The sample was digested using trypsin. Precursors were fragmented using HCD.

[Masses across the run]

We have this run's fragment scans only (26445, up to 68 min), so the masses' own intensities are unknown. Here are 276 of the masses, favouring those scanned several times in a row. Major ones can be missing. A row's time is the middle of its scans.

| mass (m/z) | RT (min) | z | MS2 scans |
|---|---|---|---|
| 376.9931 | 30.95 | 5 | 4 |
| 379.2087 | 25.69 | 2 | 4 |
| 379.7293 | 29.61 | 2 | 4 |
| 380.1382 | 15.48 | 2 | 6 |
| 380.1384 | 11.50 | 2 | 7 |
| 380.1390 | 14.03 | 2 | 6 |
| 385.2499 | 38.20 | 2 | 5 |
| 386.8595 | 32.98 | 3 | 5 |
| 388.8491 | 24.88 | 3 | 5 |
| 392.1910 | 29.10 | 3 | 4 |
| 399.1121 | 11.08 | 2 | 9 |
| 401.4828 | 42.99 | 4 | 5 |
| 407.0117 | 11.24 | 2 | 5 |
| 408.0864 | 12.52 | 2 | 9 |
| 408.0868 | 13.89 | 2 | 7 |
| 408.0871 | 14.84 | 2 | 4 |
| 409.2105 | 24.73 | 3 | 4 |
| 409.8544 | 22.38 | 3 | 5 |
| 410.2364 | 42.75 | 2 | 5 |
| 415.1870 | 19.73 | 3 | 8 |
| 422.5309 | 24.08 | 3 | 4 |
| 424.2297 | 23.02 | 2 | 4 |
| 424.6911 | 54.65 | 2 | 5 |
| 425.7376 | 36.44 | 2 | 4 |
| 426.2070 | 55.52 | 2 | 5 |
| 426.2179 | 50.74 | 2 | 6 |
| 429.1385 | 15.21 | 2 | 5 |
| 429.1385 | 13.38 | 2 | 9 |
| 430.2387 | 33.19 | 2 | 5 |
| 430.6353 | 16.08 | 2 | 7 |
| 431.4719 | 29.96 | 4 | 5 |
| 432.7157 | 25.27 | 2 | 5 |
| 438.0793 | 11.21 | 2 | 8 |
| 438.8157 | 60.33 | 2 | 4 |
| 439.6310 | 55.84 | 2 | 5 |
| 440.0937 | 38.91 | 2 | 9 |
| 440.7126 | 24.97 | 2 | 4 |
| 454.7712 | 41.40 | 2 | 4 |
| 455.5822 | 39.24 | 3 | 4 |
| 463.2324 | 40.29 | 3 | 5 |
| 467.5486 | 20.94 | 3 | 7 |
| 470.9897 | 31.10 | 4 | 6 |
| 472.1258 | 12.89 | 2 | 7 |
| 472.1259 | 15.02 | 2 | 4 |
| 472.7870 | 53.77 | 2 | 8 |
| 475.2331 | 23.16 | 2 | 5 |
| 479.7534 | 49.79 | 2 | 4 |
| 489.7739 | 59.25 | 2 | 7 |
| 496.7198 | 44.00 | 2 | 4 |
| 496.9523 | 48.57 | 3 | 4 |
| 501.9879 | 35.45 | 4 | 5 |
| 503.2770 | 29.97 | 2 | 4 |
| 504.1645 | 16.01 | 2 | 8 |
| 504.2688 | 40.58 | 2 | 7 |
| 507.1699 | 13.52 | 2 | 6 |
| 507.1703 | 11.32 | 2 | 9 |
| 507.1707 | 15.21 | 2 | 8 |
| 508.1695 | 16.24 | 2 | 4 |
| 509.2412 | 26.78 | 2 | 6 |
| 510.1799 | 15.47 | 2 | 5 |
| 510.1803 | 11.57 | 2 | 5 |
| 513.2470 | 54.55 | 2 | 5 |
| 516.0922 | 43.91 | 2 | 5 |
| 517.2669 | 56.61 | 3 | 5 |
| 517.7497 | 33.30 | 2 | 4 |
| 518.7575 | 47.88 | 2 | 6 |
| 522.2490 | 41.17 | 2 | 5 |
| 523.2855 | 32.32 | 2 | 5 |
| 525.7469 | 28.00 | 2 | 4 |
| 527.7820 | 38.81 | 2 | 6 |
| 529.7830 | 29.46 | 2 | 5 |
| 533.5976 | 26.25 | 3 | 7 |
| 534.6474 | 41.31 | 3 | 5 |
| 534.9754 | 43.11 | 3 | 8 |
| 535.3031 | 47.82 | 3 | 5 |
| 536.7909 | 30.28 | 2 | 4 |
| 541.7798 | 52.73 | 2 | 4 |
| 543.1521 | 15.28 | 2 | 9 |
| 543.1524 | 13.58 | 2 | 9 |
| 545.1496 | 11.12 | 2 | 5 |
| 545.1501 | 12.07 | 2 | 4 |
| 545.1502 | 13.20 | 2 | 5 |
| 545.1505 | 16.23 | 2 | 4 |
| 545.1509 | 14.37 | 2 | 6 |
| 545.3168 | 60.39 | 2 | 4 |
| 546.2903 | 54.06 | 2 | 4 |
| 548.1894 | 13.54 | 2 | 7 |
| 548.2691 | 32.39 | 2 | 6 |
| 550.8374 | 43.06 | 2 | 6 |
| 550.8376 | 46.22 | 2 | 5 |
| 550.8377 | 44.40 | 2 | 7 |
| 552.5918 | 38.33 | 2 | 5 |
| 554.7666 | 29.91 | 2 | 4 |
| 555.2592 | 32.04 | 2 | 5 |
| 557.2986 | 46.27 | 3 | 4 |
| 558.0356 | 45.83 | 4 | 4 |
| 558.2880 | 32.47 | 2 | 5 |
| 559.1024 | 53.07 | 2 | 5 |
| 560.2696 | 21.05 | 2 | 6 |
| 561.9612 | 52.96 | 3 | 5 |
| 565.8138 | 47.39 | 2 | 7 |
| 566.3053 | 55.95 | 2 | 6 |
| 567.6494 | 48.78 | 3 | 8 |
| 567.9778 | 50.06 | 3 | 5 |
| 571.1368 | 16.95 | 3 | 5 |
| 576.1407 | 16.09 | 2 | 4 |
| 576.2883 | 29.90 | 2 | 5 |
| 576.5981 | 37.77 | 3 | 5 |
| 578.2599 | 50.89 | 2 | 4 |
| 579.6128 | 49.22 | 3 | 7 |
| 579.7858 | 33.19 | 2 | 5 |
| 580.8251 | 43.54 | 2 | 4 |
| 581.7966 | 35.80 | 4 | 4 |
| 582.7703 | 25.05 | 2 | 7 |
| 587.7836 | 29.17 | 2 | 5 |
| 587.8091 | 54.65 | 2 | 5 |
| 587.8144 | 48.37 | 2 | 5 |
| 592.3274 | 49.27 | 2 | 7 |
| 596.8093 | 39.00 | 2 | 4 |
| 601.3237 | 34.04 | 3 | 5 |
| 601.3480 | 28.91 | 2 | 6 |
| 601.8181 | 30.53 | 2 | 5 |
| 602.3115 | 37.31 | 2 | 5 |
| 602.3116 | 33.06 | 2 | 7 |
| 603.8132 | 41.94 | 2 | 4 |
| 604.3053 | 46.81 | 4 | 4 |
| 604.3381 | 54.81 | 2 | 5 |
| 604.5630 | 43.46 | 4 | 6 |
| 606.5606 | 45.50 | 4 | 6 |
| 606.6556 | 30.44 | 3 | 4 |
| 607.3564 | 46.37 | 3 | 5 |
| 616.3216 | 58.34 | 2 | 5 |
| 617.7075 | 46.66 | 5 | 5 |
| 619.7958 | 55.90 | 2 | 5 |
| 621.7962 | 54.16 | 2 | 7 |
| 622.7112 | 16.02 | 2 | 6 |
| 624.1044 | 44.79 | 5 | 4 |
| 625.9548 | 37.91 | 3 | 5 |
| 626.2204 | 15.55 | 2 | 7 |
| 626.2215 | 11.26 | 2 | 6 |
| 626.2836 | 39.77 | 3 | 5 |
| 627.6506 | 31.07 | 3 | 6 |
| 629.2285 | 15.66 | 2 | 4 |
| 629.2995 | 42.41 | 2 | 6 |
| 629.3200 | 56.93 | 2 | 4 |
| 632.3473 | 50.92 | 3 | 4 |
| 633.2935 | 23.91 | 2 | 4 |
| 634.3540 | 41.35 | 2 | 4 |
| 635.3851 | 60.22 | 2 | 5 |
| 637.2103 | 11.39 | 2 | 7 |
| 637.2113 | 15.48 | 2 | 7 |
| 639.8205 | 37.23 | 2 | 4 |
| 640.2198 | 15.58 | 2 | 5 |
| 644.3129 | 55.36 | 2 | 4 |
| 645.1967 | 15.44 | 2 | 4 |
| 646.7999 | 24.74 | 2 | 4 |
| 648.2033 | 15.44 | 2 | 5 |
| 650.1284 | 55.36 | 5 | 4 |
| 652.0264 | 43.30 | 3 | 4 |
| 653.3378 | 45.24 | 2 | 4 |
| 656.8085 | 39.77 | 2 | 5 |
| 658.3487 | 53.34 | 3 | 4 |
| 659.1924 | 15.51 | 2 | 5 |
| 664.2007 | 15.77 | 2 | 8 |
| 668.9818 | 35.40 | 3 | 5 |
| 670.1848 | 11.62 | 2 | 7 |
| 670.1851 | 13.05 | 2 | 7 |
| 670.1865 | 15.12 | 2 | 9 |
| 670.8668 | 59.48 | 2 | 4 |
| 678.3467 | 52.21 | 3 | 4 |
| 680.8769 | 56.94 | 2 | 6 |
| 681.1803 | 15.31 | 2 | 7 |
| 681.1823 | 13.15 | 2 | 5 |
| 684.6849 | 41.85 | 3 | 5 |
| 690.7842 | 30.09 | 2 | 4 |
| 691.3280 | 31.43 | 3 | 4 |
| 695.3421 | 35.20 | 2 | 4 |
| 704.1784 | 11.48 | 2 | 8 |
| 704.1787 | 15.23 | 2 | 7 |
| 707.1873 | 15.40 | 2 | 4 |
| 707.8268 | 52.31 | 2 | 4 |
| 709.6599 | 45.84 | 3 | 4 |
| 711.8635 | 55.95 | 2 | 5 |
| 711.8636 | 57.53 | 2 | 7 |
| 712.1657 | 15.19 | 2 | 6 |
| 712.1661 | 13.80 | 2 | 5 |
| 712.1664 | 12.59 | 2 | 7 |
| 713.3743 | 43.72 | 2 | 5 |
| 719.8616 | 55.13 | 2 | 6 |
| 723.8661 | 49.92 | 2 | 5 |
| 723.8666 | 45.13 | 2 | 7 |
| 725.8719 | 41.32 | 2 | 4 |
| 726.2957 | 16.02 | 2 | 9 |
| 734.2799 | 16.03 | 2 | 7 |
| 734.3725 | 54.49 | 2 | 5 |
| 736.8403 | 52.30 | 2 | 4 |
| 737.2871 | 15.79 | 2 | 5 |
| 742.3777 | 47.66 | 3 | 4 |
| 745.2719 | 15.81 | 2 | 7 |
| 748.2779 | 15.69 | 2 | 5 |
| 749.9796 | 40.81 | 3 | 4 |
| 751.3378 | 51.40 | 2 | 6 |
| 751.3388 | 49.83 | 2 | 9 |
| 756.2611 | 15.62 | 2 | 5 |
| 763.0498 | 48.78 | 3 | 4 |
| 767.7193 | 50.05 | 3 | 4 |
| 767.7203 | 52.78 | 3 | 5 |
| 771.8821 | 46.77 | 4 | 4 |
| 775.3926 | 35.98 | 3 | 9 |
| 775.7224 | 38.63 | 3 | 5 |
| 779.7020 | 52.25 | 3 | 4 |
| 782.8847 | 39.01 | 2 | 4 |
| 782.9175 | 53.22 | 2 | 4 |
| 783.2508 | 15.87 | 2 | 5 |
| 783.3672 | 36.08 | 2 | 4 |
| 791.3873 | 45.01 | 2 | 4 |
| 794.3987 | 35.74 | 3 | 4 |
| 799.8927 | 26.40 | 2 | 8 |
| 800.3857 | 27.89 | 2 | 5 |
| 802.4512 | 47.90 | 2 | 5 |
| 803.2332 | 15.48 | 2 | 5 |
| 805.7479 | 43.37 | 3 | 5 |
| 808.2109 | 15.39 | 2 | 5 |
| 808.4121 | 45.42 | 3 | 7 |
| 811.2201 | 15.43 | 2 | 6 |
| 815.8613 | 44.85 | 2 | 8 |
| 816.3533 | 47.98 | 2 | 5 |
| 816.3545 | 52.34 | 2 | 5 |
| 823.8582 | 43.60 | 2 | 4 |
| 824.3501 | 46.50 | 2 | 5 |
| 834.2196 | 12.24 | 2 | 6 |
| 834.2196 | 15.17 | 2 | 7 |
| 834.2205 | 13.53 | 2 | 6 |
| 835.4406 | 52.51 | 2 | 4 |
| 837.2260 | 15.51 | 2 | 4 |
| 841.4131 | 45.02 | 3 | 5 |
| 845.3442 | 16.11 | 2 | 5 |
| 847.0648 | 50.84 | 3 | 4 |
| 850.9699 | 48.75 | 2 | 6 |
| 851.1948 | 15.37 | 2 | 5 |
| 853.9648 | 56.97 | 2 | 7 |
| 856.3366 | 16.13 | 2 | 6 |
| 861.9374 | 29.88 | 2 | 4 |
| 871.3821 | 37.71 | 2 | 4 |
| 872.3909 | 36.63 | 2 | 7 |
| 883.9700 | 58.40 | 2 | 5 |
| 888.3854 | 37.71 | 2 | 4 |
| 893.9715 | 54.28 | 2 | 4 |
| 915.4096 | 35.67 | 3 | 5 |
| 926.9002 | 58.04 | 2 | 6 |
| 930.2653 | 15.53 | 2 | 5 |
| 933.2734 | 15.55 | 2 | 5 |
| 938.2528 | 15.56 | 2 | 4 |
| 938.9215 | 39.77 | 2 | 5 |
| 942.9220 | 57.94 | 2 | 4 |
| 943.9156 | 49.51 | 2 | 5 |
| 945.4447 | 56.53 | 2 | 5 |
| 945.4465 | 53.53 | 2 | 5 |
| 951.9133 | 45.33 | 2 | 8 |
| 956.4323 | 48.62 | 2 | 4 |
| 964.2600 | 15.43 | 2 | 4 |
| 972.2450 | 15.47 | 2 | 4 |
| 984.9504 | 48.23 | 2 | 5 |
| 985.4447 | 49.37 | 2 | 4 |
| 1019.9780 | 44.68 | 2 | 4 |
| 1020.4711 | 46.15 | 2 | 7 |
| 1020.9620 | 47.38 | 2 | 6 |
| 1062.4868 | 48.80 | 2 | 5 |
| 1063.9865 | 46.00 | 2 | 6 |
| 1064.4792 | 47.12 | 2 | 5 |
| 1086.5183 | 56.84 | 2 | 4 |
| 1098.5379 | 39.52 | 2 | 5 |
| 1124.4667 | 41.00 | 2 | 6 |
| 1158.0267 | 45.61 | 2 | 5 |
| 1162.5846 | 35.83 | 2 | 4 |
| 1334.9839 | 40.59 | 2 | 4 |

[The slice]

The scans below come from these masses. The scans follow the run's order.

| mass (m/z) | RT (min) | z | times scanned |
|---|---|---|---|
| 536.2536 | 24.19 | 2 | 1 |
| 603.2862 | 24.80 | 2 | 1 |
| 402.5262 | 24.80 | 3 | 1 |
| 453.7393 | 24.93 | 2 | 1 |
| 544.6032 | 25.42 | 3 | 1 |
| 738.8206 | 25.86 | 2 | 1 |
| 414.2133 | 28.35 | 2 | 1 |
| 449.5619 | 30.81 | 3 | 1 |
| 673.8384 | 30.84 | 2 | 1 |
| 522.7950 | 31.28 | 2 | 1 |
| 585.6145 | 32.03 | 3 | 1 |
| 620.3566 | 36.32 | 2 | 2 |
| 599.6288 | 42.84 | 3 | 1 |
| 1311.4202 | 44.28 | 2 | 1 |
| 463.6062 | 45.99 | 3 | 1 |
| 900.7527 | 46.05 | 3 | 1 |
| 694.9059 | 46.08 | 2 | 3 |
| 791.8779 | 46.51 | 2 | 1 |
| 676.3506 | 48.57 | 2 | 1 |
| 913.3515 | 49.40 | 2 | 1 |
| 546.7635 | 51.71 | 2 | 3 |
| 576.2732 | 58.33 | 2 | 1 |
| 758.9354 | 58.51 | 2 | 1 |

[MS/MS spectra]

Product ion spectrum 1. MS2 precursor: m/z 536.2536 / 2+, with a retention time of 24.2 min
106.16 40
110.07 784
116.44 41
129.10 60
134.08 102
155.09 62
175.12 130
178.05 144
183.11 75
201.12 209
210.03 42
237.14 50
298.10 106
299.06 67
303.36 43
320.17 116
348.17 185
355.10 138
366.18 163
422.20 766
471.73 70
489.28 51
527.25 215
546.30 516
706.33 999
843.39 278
Peptide call: EVHC[Carbamidomethyl]GTNVR
Assignment confidence: 0.99
Ions assigned:
- imm(H), 110.07
- y1, 175.12
- a2, 201.12
- internal VH, 237.14
- internal HC[Carbamidomethyl], 298.10
- b3-H2O, 348.17
- b3, 366.18
- y7 2+, 422.20
- y8 2+, 471.73
- y4, 489.28
- parent-H2O 2+, 527.25
- y5, 546.30
- y6, 706.33
- y7, 843.39

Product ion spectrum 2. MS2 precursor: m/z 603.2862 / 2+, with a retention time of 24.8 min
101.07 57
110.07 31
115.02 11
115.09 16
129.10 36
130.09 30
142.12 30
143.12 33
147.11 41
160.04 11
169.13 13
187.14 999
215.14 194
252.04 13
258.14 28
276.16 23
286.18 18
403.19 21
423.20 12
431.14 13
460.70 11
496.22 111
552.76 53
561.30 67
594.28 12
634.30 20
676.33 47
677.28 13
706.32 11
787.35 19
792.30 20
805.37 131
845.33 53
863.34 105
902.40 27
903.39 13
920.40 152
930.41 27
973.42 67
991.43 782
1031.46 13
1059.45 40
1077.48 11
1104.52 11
Peptide call: TIADEDREEK
Assignment confidence: 0.99
Ions assigned:
- y1-H2O, 129.10
- y1-NH3, 130.09
- y1, 147.11
- a2, 187.14
- b2, 215.14
- y2-H2O, 258.14
- y2, 276.16
- b3, 286.18
- y6 2+, 403.19
- internal ADED, 431.14
- y7 2+, 460.70
- y8 2+, 496.22
- y9 2+, 552.76
- y4, 561.30
- parent-H2O 2+, 594.28
- y5, 676.33
- y6-H2O, 787.35
- y6, 805.37
- y7, 920.40
- b8, 930.41
- y8-H2O, 973.42
- y8, 991.43
- a9, 1031.46
- b9, 1059.45
- y9, 1104.52

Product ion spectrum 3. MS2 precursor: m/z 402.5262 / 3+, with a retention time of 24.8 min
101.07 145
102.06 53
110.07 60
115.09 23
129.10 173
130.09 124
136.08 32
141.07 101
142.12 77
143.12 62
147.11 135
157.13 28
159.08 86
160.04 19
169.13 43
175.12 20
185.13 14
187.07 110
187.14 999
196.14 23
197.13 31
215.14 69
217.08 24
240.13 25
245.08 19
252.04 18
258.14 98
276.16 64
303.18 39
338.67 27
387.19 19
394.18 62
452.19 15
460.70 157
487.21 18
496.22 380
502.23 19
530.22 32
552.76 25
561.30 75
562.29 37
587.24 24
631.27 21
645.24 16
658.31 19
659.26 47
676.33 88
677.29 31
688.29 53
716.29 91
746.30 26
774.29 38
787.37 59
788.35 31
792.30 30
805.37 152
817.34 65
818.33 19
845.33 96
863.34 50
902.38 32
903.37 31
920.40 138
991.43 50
The same neutral mass as scan 2, in a different charge state and at about the same time. Recurring here: that scan's y4, y5, y6, y7, y7 2+, y8, y8 2+ and y9 2+.
Peptide call: TIADEDREEK
Assignment confidence: 0.99
Ions assigned:
- imm(E), 102.06
- y1-H2O, 129.10
- y1-NH3, 130.09
- y1, 147.11
- internal IA-CO, 157.13
- internal AD-CO, 159.08
- internal IA, 185.13
- internal AD, 187.07
- a2, 187.14
- b2-H2O, 197.13
- b2, 215.14
- internal DE-CO, 217.08
- internal DE, 245.08
- y2-H2O, 258.14
- y2, 276.16
- y5 2+, 338.67
- y3-H2O, 387.19
- y6-H2O 2+, 394.18
- y7-NH3 2+, 452.19
- y7 2+, 460.70
- y8-H2O 2+, 487.21
- y8 2+, 496.22
- internal EDRE, 530.22
- y9 2+, 552.76
- y4, 561.30
- y5-H2O, 658.31
- y5, 676.33
- y6-H2O, 787.37
- y6-NH3, 788.35
- y6, 805.37
- y7-H2O, 902.38
- y7-NH3, 903.37
- y7, 920.40
- y8, 991.43

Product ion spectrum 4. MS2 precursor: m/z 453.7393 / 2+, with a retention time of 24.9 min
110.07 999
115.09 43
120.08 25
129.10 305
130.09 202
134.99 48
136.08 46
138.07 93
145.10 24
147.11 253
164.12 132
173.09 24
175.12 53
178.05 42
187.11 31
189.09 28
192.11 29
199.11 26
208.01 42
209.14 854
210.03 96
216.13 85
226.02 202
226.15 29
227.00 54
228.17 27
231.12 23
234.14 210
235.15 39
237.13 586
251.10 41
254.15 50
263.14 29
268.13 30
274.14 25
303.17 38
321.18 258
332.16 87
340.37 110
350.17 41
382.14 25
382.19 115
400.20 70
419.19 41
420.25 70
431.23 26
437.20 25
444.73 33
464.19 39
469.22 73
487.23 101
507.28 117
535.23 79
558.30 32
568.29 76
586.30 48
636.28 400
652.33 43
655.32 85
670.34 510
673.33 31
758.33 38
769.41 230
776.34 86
Peptide call: HVYSVSSK
Assignment confidence: 0.99
Ions assigned:
- imm(H), 110.07
- y1-H2O, 129.10
- y1-NH3, 130.09
- imm(Y), 136.08
- y1, 147.11
- internal SV, 187.11
- a2, 209.14
- y2-H2O, 216.13
- y2, 234.14
- internal VY-CO, 235.15
- b2, 237.13
- internal YS, 251.10
- internal VY, 263.14
- internal SVS, 274.14
- y3-H2O, 303.17
- y3, 321.18
- internal VYS-H2O, 332.16
- internal VYS, 350.17
- b3-H2O, 382.19
- b3, 400.20
- y4, 420.25
- internal YSVS, 437.20
- parent-H2O 2+, 444.73
- b4-H2O, 469.22
- b4, 487.23
- y5, 507.28
- b5-H2O, 568.29
- b5, 586.30
- y6-H2O, 652.33
- b6-H2O, 655.32
- y6, 670.34
- b6, 673.33
- y7, 769.41

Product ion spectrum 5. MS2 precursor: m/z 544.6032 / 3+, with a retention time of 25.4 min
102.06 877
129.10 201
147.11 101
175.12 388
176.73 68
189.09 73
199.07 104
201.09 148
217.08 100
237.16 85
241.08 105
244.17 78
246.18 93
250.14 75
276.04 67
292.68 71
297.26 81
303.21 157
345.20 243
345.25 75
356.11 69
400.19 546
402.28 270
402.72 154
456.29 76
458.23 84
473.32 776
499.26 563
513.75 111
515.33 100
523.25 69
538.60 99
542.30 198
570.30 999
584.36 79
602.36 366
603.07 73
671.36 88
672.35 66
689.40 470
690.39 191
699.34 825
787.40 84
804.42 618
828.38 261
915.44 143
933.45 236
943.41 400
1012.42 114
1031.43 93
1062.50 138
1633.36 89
Peptide call: RNEVAEEDSEAVKR
Assignment confidence: 0.99
Ions assigned:
- imm(E), 102.06
- y1, 175.12
- internal SE-CO, 189.09
- internal SE-H2O, 199.07
- internal AE, 201.09
- internal SE, 217.08
- y4 2+, 237.16
- b4 2+, 250.14
- y5-H2O 2+, 292.68
- y2, 303.21
- y6 2+, 345.20
- b3, 400.19
- y3, 402.28
- y7 2+, 402.72
- y4-NH3, 456.29
- y8-H2O 2+, 458.23
- y4, 473.32
- b4, 499.26
- parent-H2O 3+, 538.60
- a5, 542.30
- b5, 570.30
- y5-H2O, 584.36
- y5, 602.36
- y6, 689.40
- b6, 699.34
- y7-NH3, 787.40
- y7, 804.42
- b7, 828.38
- y8-H2O, 915.44
- y8, 933.45
- b8, 943.41
- b9-H2O, 1012.42
- y9, 1062.50

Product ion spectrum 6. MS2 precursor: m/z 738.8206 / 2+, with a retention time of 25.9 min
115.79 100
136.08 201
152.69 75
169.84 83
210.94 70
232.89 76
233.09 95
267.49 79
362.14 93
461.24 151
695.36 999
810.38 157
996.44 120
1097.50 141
Peptide call: YSETDADPHNATR
Assignment confidence: 0.80
Alternatives: YTDTDADPHNATR [0.10]
The evidence is split between these peptides.
Ions assigned, taking the likeliest candidate:
- imm(Y), 136.08
- b2-H2O, 233.09
- b3-H2O, 362.14
- y4, 461.24
- y6, 695.36
- y7, 810.38
- y10, 1097.50

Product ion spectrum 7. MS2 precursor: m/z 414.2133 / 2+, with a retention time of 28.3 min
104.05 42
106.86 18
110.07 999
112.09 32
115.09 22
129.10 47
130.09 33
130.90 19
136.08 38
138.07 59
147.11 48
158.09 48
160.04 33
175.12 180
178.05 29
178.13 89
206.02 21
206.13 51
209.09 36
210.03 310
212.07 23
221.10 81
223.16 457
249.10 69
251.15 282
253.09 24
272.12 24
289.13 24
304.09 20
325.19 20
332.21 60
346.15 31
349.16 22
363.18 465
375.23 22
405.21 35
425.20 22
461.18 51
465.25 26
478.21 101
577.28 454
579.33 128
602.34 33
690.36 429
Peptide call: HLVDGMR
Assignment confidence: 0.99
Ions assigned:
- imm(M), 104.05
- imm(H), 110.07
- imm(R-NH3), 112.09
- y1-NH3, 158.09
- y1, 175.12
- a2, 223.16
- b2, 251.15
- internal VDG, 272.12
- y2-NH3, 289.13
- b3-H2O, 332.21
- y3-NH3, 346.15
- y3, 363.18
- parent-H2O 2+, 405.21
- y4-NH3, 461.18
- b4, 465.25
- y4, 478.21
- y5, 577.28
- y6, 690.36

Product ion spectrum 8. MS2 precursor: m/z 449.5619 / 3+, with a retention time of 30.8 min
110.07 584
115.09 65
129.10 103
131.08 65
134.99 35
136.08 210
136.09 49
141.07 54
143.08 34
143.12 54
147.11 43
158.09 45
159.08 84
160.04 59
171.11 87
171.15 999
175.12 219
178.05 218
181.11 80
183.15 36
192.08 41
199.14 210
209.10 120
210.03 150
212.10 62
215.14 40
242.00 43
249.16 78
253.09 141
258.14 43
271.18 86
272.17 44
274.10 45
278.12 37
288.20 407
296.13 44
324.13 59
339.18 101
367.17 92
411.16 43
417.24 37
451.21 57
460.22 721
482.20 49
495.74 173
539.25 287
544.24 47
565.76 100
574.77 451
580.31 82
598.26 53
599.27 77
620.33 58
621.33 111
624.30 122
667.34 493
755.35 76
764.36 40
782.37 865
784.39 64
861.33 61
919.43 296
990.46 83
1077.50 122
Peptide call: VVASAHDSYELR
Assignment confidence: 0.99
Ions assigned:
- imm(H), 110.07
- internal AS-CO, 131.08
- imm(Y), 136.08
- internal AS-H2O, 141.07
- internal VA-CO, 143.12
- y1-NH3, 158.09
- internal AS, 159.08
- internal VA, 171.11
- a2, 171.15
- y1, 175.12
- internal AH-CO, 181.11
- b2, 199.14
- internal AH, 209.10
- internal HD, 253.09
- internal VAS, 258.14
- y2-NH3, 271.18
- internal SAH-H2O, 278.12
- y2, 288.20
- internal SAH, 296.13
- internal AHD, 324.13
- internal ASAH, 367.17
- internal SAHD, 411.16
- y3, 417.24
- y7-H2O 2+, 451.21
- y7 2+, 460.22
- y8 2+, 495.74
- y9 2+, 539.25
- y10-H2O 2+, 565.76
- y10 2+, 574.77
- y4, 580.31
- y11 2+, 624.30
- y5, 667.34
- y6-H2O, 764.36
- y6, 782.37
- y7, 919.43
- y8, 990.46
- y9, 1077.50

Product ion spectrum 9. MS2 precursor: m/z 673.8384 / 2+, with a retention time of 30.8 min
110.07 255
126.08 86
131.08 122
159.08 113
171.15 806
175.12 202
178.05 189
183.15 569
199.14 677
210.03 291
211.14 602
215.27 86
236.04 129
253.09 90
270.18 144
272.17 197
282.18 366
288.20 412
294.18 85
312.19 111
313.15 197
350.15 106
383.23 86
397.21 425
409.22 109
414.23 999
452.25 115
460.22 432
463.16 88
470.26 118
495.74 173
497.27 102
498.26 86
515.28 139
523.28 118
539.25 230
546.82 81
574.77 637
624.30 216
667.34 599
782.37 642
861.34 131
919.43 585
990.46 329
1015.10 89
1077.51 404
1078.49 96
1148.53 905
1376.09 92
Same neutral mass as scan 8, in a different charge state and at about the same time. Recurring here: that scan's y7, y7 2+, y8, y8 2+, y9, y9 2+, y10 2+ and y11 2+.
Peptide call: VVASAHDSYELR
Assignment confidence: 0.99
Ions assigned:
- imm(H), 110.07
- internal AS-CO, 131.08
- internal AS, 159.08
- a2, 171.15
- y1, 175.12
- b2, 199.14
- internal HD, 253.09
- b3, 270.18
- y2, 288.20
- y7 2+, 460.22
- y8 2+, 495.74
- y9 2+, 539.25
- y10 2+, 574.77
- y11 2+, 624.30
- y5, 667.34
- y6, 782.37
- y7, 919.43
- y8, 990.46
- y9, 1077.51
- y10, 1148.53

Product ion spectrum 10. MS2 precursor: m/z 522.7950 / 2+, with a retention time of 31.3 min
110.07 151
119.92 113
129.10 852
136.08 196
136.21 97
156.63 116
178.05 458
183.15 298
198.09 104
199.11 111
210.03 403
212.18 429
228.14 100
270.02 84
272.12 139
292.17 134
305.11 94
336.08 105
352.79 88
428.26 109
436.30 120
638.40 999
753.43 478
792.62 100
Peptide call: YKDPIVGPR
Assignment confidence: 0.90
Ions assigned:
- imm(Y), 136.08
- b2, 292.17
- y4, 428.26
- y6, 638.40
- y7, 753.43

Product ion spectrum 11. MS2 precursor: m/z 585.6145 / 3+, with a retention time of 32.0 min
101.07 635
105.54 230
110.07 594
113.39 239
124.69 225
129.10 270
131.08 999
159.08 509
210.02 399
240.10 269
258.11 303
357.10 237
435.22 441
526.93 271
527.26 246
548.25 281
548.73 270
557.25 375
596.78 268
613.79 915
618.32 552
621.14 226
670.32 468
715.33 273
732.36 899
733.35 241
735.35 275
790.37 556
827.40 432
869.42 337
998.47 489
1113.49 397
Peptide call: SAQEILDEHNGTTSPR
Assignment confidence: 0.99
Ions assigned:
- imm(Q), 101.07
- imm(H), 110.07
- a2, 131.08
- b2, 159.08
- internal QE-H2O, 240.10
- internal QE, 258.11
- y8 2+, 435.22
- y10-H2O 2+, 548.25
- y10-NH3 2+, 548.73
- y10 2+, 557.25
- y11 2+, 613.79
- y6, 618.32
- y12 2+, 670.32
- y7-NH3, 715.33
- y7, 732.36
- y14-NH3 2+, 790.37
- y8, 869.42
- y9, 998.47
- y10, 1113.49

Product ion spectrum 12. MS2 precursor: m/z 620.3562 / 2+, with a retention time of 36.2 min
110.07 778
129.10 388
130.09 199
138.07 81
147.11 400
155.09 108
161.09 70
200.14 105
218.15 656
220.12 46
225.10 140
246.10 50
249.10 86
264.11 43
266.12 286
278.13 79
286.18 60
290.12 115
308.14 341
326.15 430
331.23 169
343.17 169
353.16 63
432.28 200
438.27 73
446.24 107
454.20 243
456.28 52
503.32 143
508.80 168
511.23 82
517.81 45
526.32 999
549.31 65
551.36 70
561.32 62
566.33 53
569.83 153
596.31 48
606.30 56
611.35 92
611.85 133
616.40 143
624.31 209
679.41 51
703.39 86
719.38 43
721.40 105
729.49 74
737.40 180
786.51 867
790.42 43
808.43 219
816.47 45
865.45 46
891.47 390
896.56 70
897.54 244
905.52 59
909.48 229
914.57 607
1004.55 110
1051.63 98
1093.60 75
Peptide call: TSHQGLLATIAK
Assignment confidence: 0.99
Ions assigned:
- imm(H), 110.07
- y1-H2O, 129.10
- y1-NH3, 130.09
- y1, 147.11
- a2, 161.09
- y2-H2O, 200.14
- y2, 218.15
- internal SH, 225.10
- internal HQ, 266.12
- internal LAT, 286.18
- b3-H2O, 308.14
- b3, 326.15
- y3, 331.23
- internal SHQ, 353.16
- y4, 432.28
- b9-H2O 2+, 446.24
- b4, 454.20
- y5, 503.32
- b5, 511.23
- y10 2+, 526.32
- y11-NH3 2+, 561.32
- y11 2+, 569.83
- a6, 596.31
- b6-H2O, 606.30
- parent-H2O 2+, 611.35
- parent-NH3 2+, 611.85
- y6, 616.40
- b6, 624.31
- b7-H2O, 719.38
- y7, 729.49
- b7, 737.40
- y8, 786.51
- b8-H2O, 790.42
- b8, 808.43
- b9-H2O, 891.47
- y9-H2O, 896.56
- y9-NH3, 897.54
- b9, 909.48
- y9, 914.57
- b10-H2O, 1004.55
- y10, 1051.63
- b11, 1093.60

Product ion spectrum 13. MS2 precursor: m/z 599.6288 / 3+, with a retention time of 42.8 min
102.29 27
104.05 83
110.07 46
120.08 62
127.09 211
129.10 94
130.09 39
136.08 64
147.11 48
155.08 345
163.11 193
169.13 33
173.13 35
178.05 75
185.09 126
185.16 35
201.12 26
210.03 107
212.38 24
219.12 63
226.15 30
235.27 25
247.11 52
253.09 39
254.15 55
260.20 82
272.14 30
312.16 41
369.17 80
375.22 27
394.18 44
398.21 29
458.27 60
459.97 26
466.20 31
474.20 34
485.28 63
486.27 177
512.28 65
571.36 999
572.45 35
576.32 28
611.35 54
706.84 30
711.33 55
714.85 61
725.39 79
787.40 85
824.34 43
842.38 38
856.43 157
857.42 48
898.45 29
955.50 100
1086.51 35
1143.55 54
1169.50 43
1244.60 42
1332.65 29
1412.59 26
Peptide call: GPVDPSTGMVMNVHDLK
Assignment confidence: 0.99
Ions assigned:
- imm(M), 104.05
- imm(H), 110.07
- a2, 127.09
- y1-H2O, 129.10
- y1-NH3, 130.09
- y1, 147.11
- b2, 155.08
- a3, 226.15
- b3, 254.15
- y2, 260.20
- internal PVD, 312.16
- b4, 369.17
- y3, 375.22
- internal NVHD, 466.20
- y4, 512.28
- y5, 611.35
- b8, 711.33
- y13 2+, 714.85
- y6, 725.39
- b9, 842.38
- y7, 856.43
- y8, 955.50
- y10, 1143.55
- b12-NH3, 1169.50
- y11, 1244.60

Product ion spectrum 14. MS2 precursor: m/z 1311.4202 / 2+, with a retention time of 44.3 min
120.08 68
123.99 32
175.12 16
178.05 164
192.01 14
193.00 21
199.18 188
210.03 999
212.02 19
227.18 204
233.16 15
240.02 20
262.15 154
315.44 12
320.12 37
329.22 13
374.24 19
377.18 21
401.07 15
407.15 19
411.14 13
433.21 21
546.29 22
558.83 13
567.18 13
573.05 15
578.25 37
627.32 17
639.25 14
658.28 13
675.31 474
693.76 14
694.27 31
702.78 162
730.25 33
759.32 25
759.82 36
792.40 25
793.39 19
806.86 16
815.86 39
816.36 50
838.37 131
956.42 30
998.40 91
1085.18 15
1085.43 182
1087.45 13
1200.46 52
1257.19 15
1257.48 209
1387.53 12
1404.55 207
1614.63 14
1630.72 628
Peptide call: not identified

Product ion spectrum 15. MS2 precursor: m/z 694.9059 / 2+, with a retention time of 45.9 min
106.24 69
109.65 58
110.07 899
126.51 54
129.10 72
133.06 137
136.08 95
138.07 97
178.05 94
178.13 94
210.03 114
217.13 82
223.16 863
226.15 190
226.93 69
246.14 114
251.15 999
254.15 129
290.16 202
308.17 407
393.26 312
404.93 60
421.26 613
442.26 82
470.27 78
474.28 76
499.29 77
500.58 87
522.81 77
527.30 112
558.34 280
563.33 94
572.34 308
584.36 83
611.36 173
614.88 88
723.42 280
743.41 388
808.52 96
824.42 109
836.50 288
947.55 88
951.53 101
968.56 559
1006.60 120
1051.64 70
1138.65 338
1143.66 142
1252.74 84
Peptide call: HLGIPKPFGPVIN
Assignment confidence: 0.99
Ions assigned:
- imm(H), 110.07
- y1, 133.06
- a2, 223.16
- internal PK, 226.15
- y2, 246.14
- b2, 251.15
- internal GPV, 254.15
- b3-H2O, 290.16
- b3, 308.17
- a4, 393.26
- b4, 421.26
- y4, 442.26
- internal PKPF, 470.27
- b9 2+, 474.28
- y5, 499.29
- b10 2+, 522.81
- internal PKPFG, 527.30
- b11-H2O 2+, 563.33
- b11 2+, 572.34
- internal PFGPVI, 611.36
- y7, 743.41
- b9, 947.55
- y9-NH3, 951.53
- y9, 968.56
- y11, 1138.65
- b11, 1143.66

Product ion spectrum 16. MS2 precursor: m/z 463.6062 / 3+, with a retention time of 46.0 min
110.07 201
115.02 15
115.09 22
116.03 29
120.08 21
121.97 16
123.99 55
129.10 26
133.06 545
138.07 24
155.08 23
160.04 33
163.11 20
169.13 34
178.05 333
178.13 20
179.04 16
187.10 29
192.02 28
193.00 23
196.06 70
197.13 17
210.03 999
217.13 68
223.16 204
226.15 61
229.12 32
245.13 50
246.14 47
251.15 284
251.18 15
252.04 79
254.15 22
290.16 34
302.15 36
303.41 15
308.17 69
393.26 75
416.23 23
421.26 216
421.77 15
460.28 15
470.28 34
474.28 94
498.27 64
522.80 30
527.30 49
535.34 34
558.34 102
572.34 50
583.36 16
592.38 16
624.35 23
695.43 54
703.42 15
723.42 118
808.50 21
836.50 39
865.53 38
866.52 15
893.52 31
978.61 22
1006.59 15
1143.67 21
Same neutral mass as scan 15, at another charge and at about the same time. The peaks in common include scan 15's b3, b4, b9 2+, b10 2+, b11, b11 2+, y1 and y2.
Peptide call: HLGIPKPFGPVIN
Assignment confidence: 0.99
Ions assigned:
- imm(H), 110.07
- y1-NH3, 116.03
- imm(F), 120.08
- y1, 133.06
- a2, 223.16
- y2-NH3, 229.12
- y2, 246.14
- b2, 251.15
- internal GPV, 254.15
- b3-H2O, 290.16
- internal PFG, 302.15
- b3, 308.17
- a4, 393.26
- b4, 421.26
- internal PKPF, 470.28
- b9 2+, 474.28
- internal PFGPV, 498.27
- b10 2+, 522.80
- internal PKPFG, 527.30
- b11 2+, 572.34
- internal PKPFGP, 624.35
- b11, 1143.67

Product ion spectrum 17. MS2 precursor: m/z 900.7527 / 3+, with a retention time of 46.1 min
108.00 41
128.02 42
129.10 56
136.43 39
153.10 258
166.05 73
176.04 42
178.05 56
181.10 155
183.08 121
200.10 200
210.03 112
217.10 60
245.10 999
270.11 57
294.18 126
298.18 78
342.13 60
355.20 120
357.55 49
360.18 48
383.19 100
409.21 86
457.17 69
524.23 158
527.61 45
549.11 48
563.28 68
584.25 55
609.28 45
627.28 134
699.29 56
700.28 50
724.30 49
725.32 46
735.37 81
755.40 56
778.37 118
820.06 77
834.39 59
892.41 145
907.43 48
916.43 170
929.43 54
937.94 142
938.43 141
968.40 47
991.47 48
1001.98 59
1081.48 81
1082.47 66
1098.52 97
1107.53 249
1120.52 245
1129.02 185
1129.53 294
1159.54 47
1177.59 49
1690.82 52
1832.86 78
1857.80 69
Peptide call: AQPM[Oxidation]PDGLPEDIEDGKVNPR[Deamidated]DDFK
Assignment confidence: 0.40
Ions assigned:
- y1-H2O, 129.10
- b2-NH3, 183.08
- b2, 200.10
- internal PDG, 270.11
- y2, 294.18
- internal PDGL, 383.19
- y3, 409.21
- internal PM[Oxidation]PD, 457.17
- y4, 524.23
- internal PEDIE, 584.25
- internal PM[Oxidation]PDGL, 627.28
- y6, 778.37
- y22 3+, 834.39
- y7, 892.41
- y16-NH3 2+, 929.43
- y16 2+, 937.94
- y8, 991.47
- y20-NH3 2+, 1120.52
- y20 2+, 1129.02

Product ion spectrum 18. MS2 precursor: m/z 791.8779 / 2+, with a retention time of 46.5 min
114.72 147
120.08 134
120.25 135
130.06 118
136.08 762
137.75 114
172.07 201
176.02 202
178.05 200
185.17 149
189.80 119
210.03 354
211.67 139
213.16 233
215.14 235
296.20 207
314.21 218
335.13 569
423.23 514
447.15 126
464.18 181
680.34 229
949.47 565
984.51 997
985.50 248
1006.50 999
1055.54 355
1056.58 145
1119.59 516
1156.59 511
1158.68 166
Peptide call: NGYELGPTAAAN[Deamidated]FTR
Assignment confidence: 0.98
Ions assigned:
- imm(F), 120.08
- imm(Y), 136.08
- b2, 172.07
- b3, 335.13
- y3, 423.23
- b4-NH3, 447.15
- b4, 464.18
- y6, 680.34
- y9, 949.47
- y10, 1006.50
- y11, 1119.59

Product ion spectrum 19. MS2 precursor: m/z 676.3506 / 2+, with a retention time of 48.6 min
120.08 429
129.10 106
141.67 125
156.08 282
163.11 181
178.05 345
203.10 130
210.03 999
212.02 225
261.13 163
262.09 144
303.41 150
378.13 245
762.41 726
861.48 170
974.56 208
Peptide call: TEM[Oxidation]IVPETFIR
Assignment confidence: 0.80
Ions assigned:
- imm(F), 120.08
- a2, 203.10
- internal M[Oxidation]I, 261.13
- b3, 378.13
- y6, 762.41
- y7, 861.48
- y8, 974.56

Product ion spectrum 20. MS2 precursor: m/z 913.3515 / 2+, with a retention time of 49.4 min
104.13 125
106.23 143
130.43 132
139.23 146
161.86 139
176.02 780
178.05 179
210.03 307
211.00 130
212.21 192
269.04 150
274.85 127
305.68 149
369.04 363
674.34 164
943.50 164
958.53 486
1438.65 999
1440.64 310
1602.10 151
Peptide call: no reliable match

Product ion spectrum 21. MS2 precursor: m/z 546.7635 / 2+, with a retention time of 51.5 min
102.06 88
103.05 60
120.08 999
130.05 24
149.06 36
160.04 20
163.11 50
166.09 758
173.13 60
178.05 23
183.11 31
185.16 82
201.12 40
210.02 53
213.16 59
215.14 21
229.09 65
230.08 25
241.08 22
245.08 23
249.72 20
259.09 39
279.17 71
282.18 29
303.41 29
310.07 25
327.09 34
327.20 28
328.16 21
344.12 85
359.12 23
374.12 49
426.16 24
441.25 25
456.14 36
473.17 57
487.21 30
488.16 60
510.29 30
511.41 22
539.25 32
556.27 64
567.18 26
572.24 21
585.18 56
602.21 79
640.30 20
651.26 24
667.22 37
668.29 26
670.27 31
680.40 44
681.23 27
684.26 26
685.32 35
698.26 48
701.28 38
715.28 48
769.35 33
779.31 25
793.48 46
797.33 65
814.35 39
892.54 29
Peptide call: IVNNDEEIF
Assignment confidence: 0.99
Ions assigned:
- imm(E), 102.06
- imm(F), 120.08
- y1, 166.09
- a2, 185.16
- b2, 213.16
- internal NN, 229.09
- internal ND, 230.08
- internal EE-H2O, 241.08
- internal DE, 245.08
- internal EE, 259.09
- y2, 279.17
- b3, 327.20
- internal VNN, 328.16
- internal NND, 344.12
- internal NDE, 359.12
- internal DEE, 374.12
- b4, 441.25
- internal NNDE, 473.17
- internal DEEI, 487.21
- internal NDEE, 488.16
- b5-NH3, 539.25
- b5, 556.27
- b6-NH3, 668.29
- b6, 685.32
- b7-NH3, 797.33
- b7, 814.35

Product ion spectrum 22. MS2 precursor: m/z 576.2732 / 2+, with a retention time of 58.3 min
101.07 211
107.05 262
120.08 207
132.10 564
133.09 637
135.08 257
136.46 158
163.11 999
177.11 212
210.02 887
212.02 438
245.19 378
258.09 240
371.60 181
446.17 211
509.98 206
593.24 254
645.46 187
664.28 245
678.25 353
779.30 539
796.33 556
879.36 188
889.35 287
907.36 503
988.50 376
Peptide call: TPC[Carbamidomethyl]SFADQLL
Assignment confidence: 0.99
Ions assigned:
- imm(Q), 101.07
- imm(F), 120.08
- y1, 132.10
- y2, 245.19
- b4, 446.17
- b5, 593.24
- b6, 664.28
- internal PC[Carbamidomethyl]SFAD, 678.25
- b7, 779.30
- b8-H2O, 889.35
- b8, 907.36

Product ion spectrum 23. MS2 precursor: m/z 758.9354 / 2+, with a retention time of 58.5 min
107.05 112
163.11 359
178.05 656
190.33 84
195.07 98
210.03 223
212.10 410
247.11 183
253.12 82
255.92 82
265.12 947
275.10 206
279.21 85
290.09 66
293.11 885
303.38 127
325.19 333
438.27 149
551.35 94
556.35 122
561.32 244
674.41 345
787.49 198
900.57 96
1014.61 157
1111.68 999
Peptide call: EYIPNLILATELK
Assignment confidence: 0.99
Ions assigned:
- internal PN, 212.10
- a2, 265.12
- b2-H2O, 275.10
- b2, 293.11
- internal IPN, 325.19
- internal IPNL, 438.27
- internal PNLIL, 551.35
- y10 2+, 556.35
- y5, 561.32
- y6, 674.41
- y7, 787.49
- y8, 900.57
- y9, 1014.61
- y10, 1111.68

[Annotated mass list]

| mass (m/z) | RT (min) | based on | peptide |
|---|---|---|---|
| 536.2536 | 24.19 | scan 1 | EVHC[Carbamidomethyl]GTNVR |
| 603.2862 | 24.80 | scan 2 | TIADEDREEK |
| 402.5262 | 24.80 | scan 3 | TIADEDREEK |
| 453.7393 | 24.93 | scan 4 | HVYSVSSK |
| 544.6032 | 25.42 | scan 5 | RNEVAEEDSEAVKR |
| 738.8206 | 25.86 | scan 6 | YSETDADPHNATR (uncertain) |
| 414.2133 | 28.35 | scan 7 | HLVDGMR |
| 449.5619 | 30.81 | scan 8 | VVASAHDSYELR |
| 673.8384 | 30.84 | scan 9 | VVASAHDSYELR |
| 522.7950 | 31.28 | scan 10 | YKDPIVGPR |
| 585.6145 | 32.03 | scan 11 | SAQEILDEHNGTTSPR |
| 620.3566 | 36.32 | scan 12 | TSHQGLLATIAK |
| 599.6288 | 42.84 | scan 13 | GPVDPSTGMVMNVHDLK |
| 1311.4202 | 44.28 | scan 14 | not assigned |
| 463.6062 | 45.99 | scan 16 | HLGIPKPFGPVIN |
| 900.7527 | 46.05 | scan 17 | AQPM[Oxidation]PDGLPEDIEDGKVNPR[Deamidated]DDFK (only a guess) |
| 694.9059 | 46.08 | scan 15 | HLGIPKPFGPVIN |
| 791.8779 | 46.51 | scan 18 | NGYELGPTAAAN[Deamidated]FTR |
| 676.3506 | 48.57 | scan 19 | TEM[Oxidation]IVPETFIR (uncertain) |
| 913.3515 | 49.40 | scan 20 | not assigned |
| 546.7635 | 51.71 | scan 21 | IVNNDEEIF |
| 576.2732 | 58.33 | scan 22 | TPC[Carbamidomethyl]SFADQLL |
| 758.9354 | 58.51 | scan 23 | EYIPNLILATELK |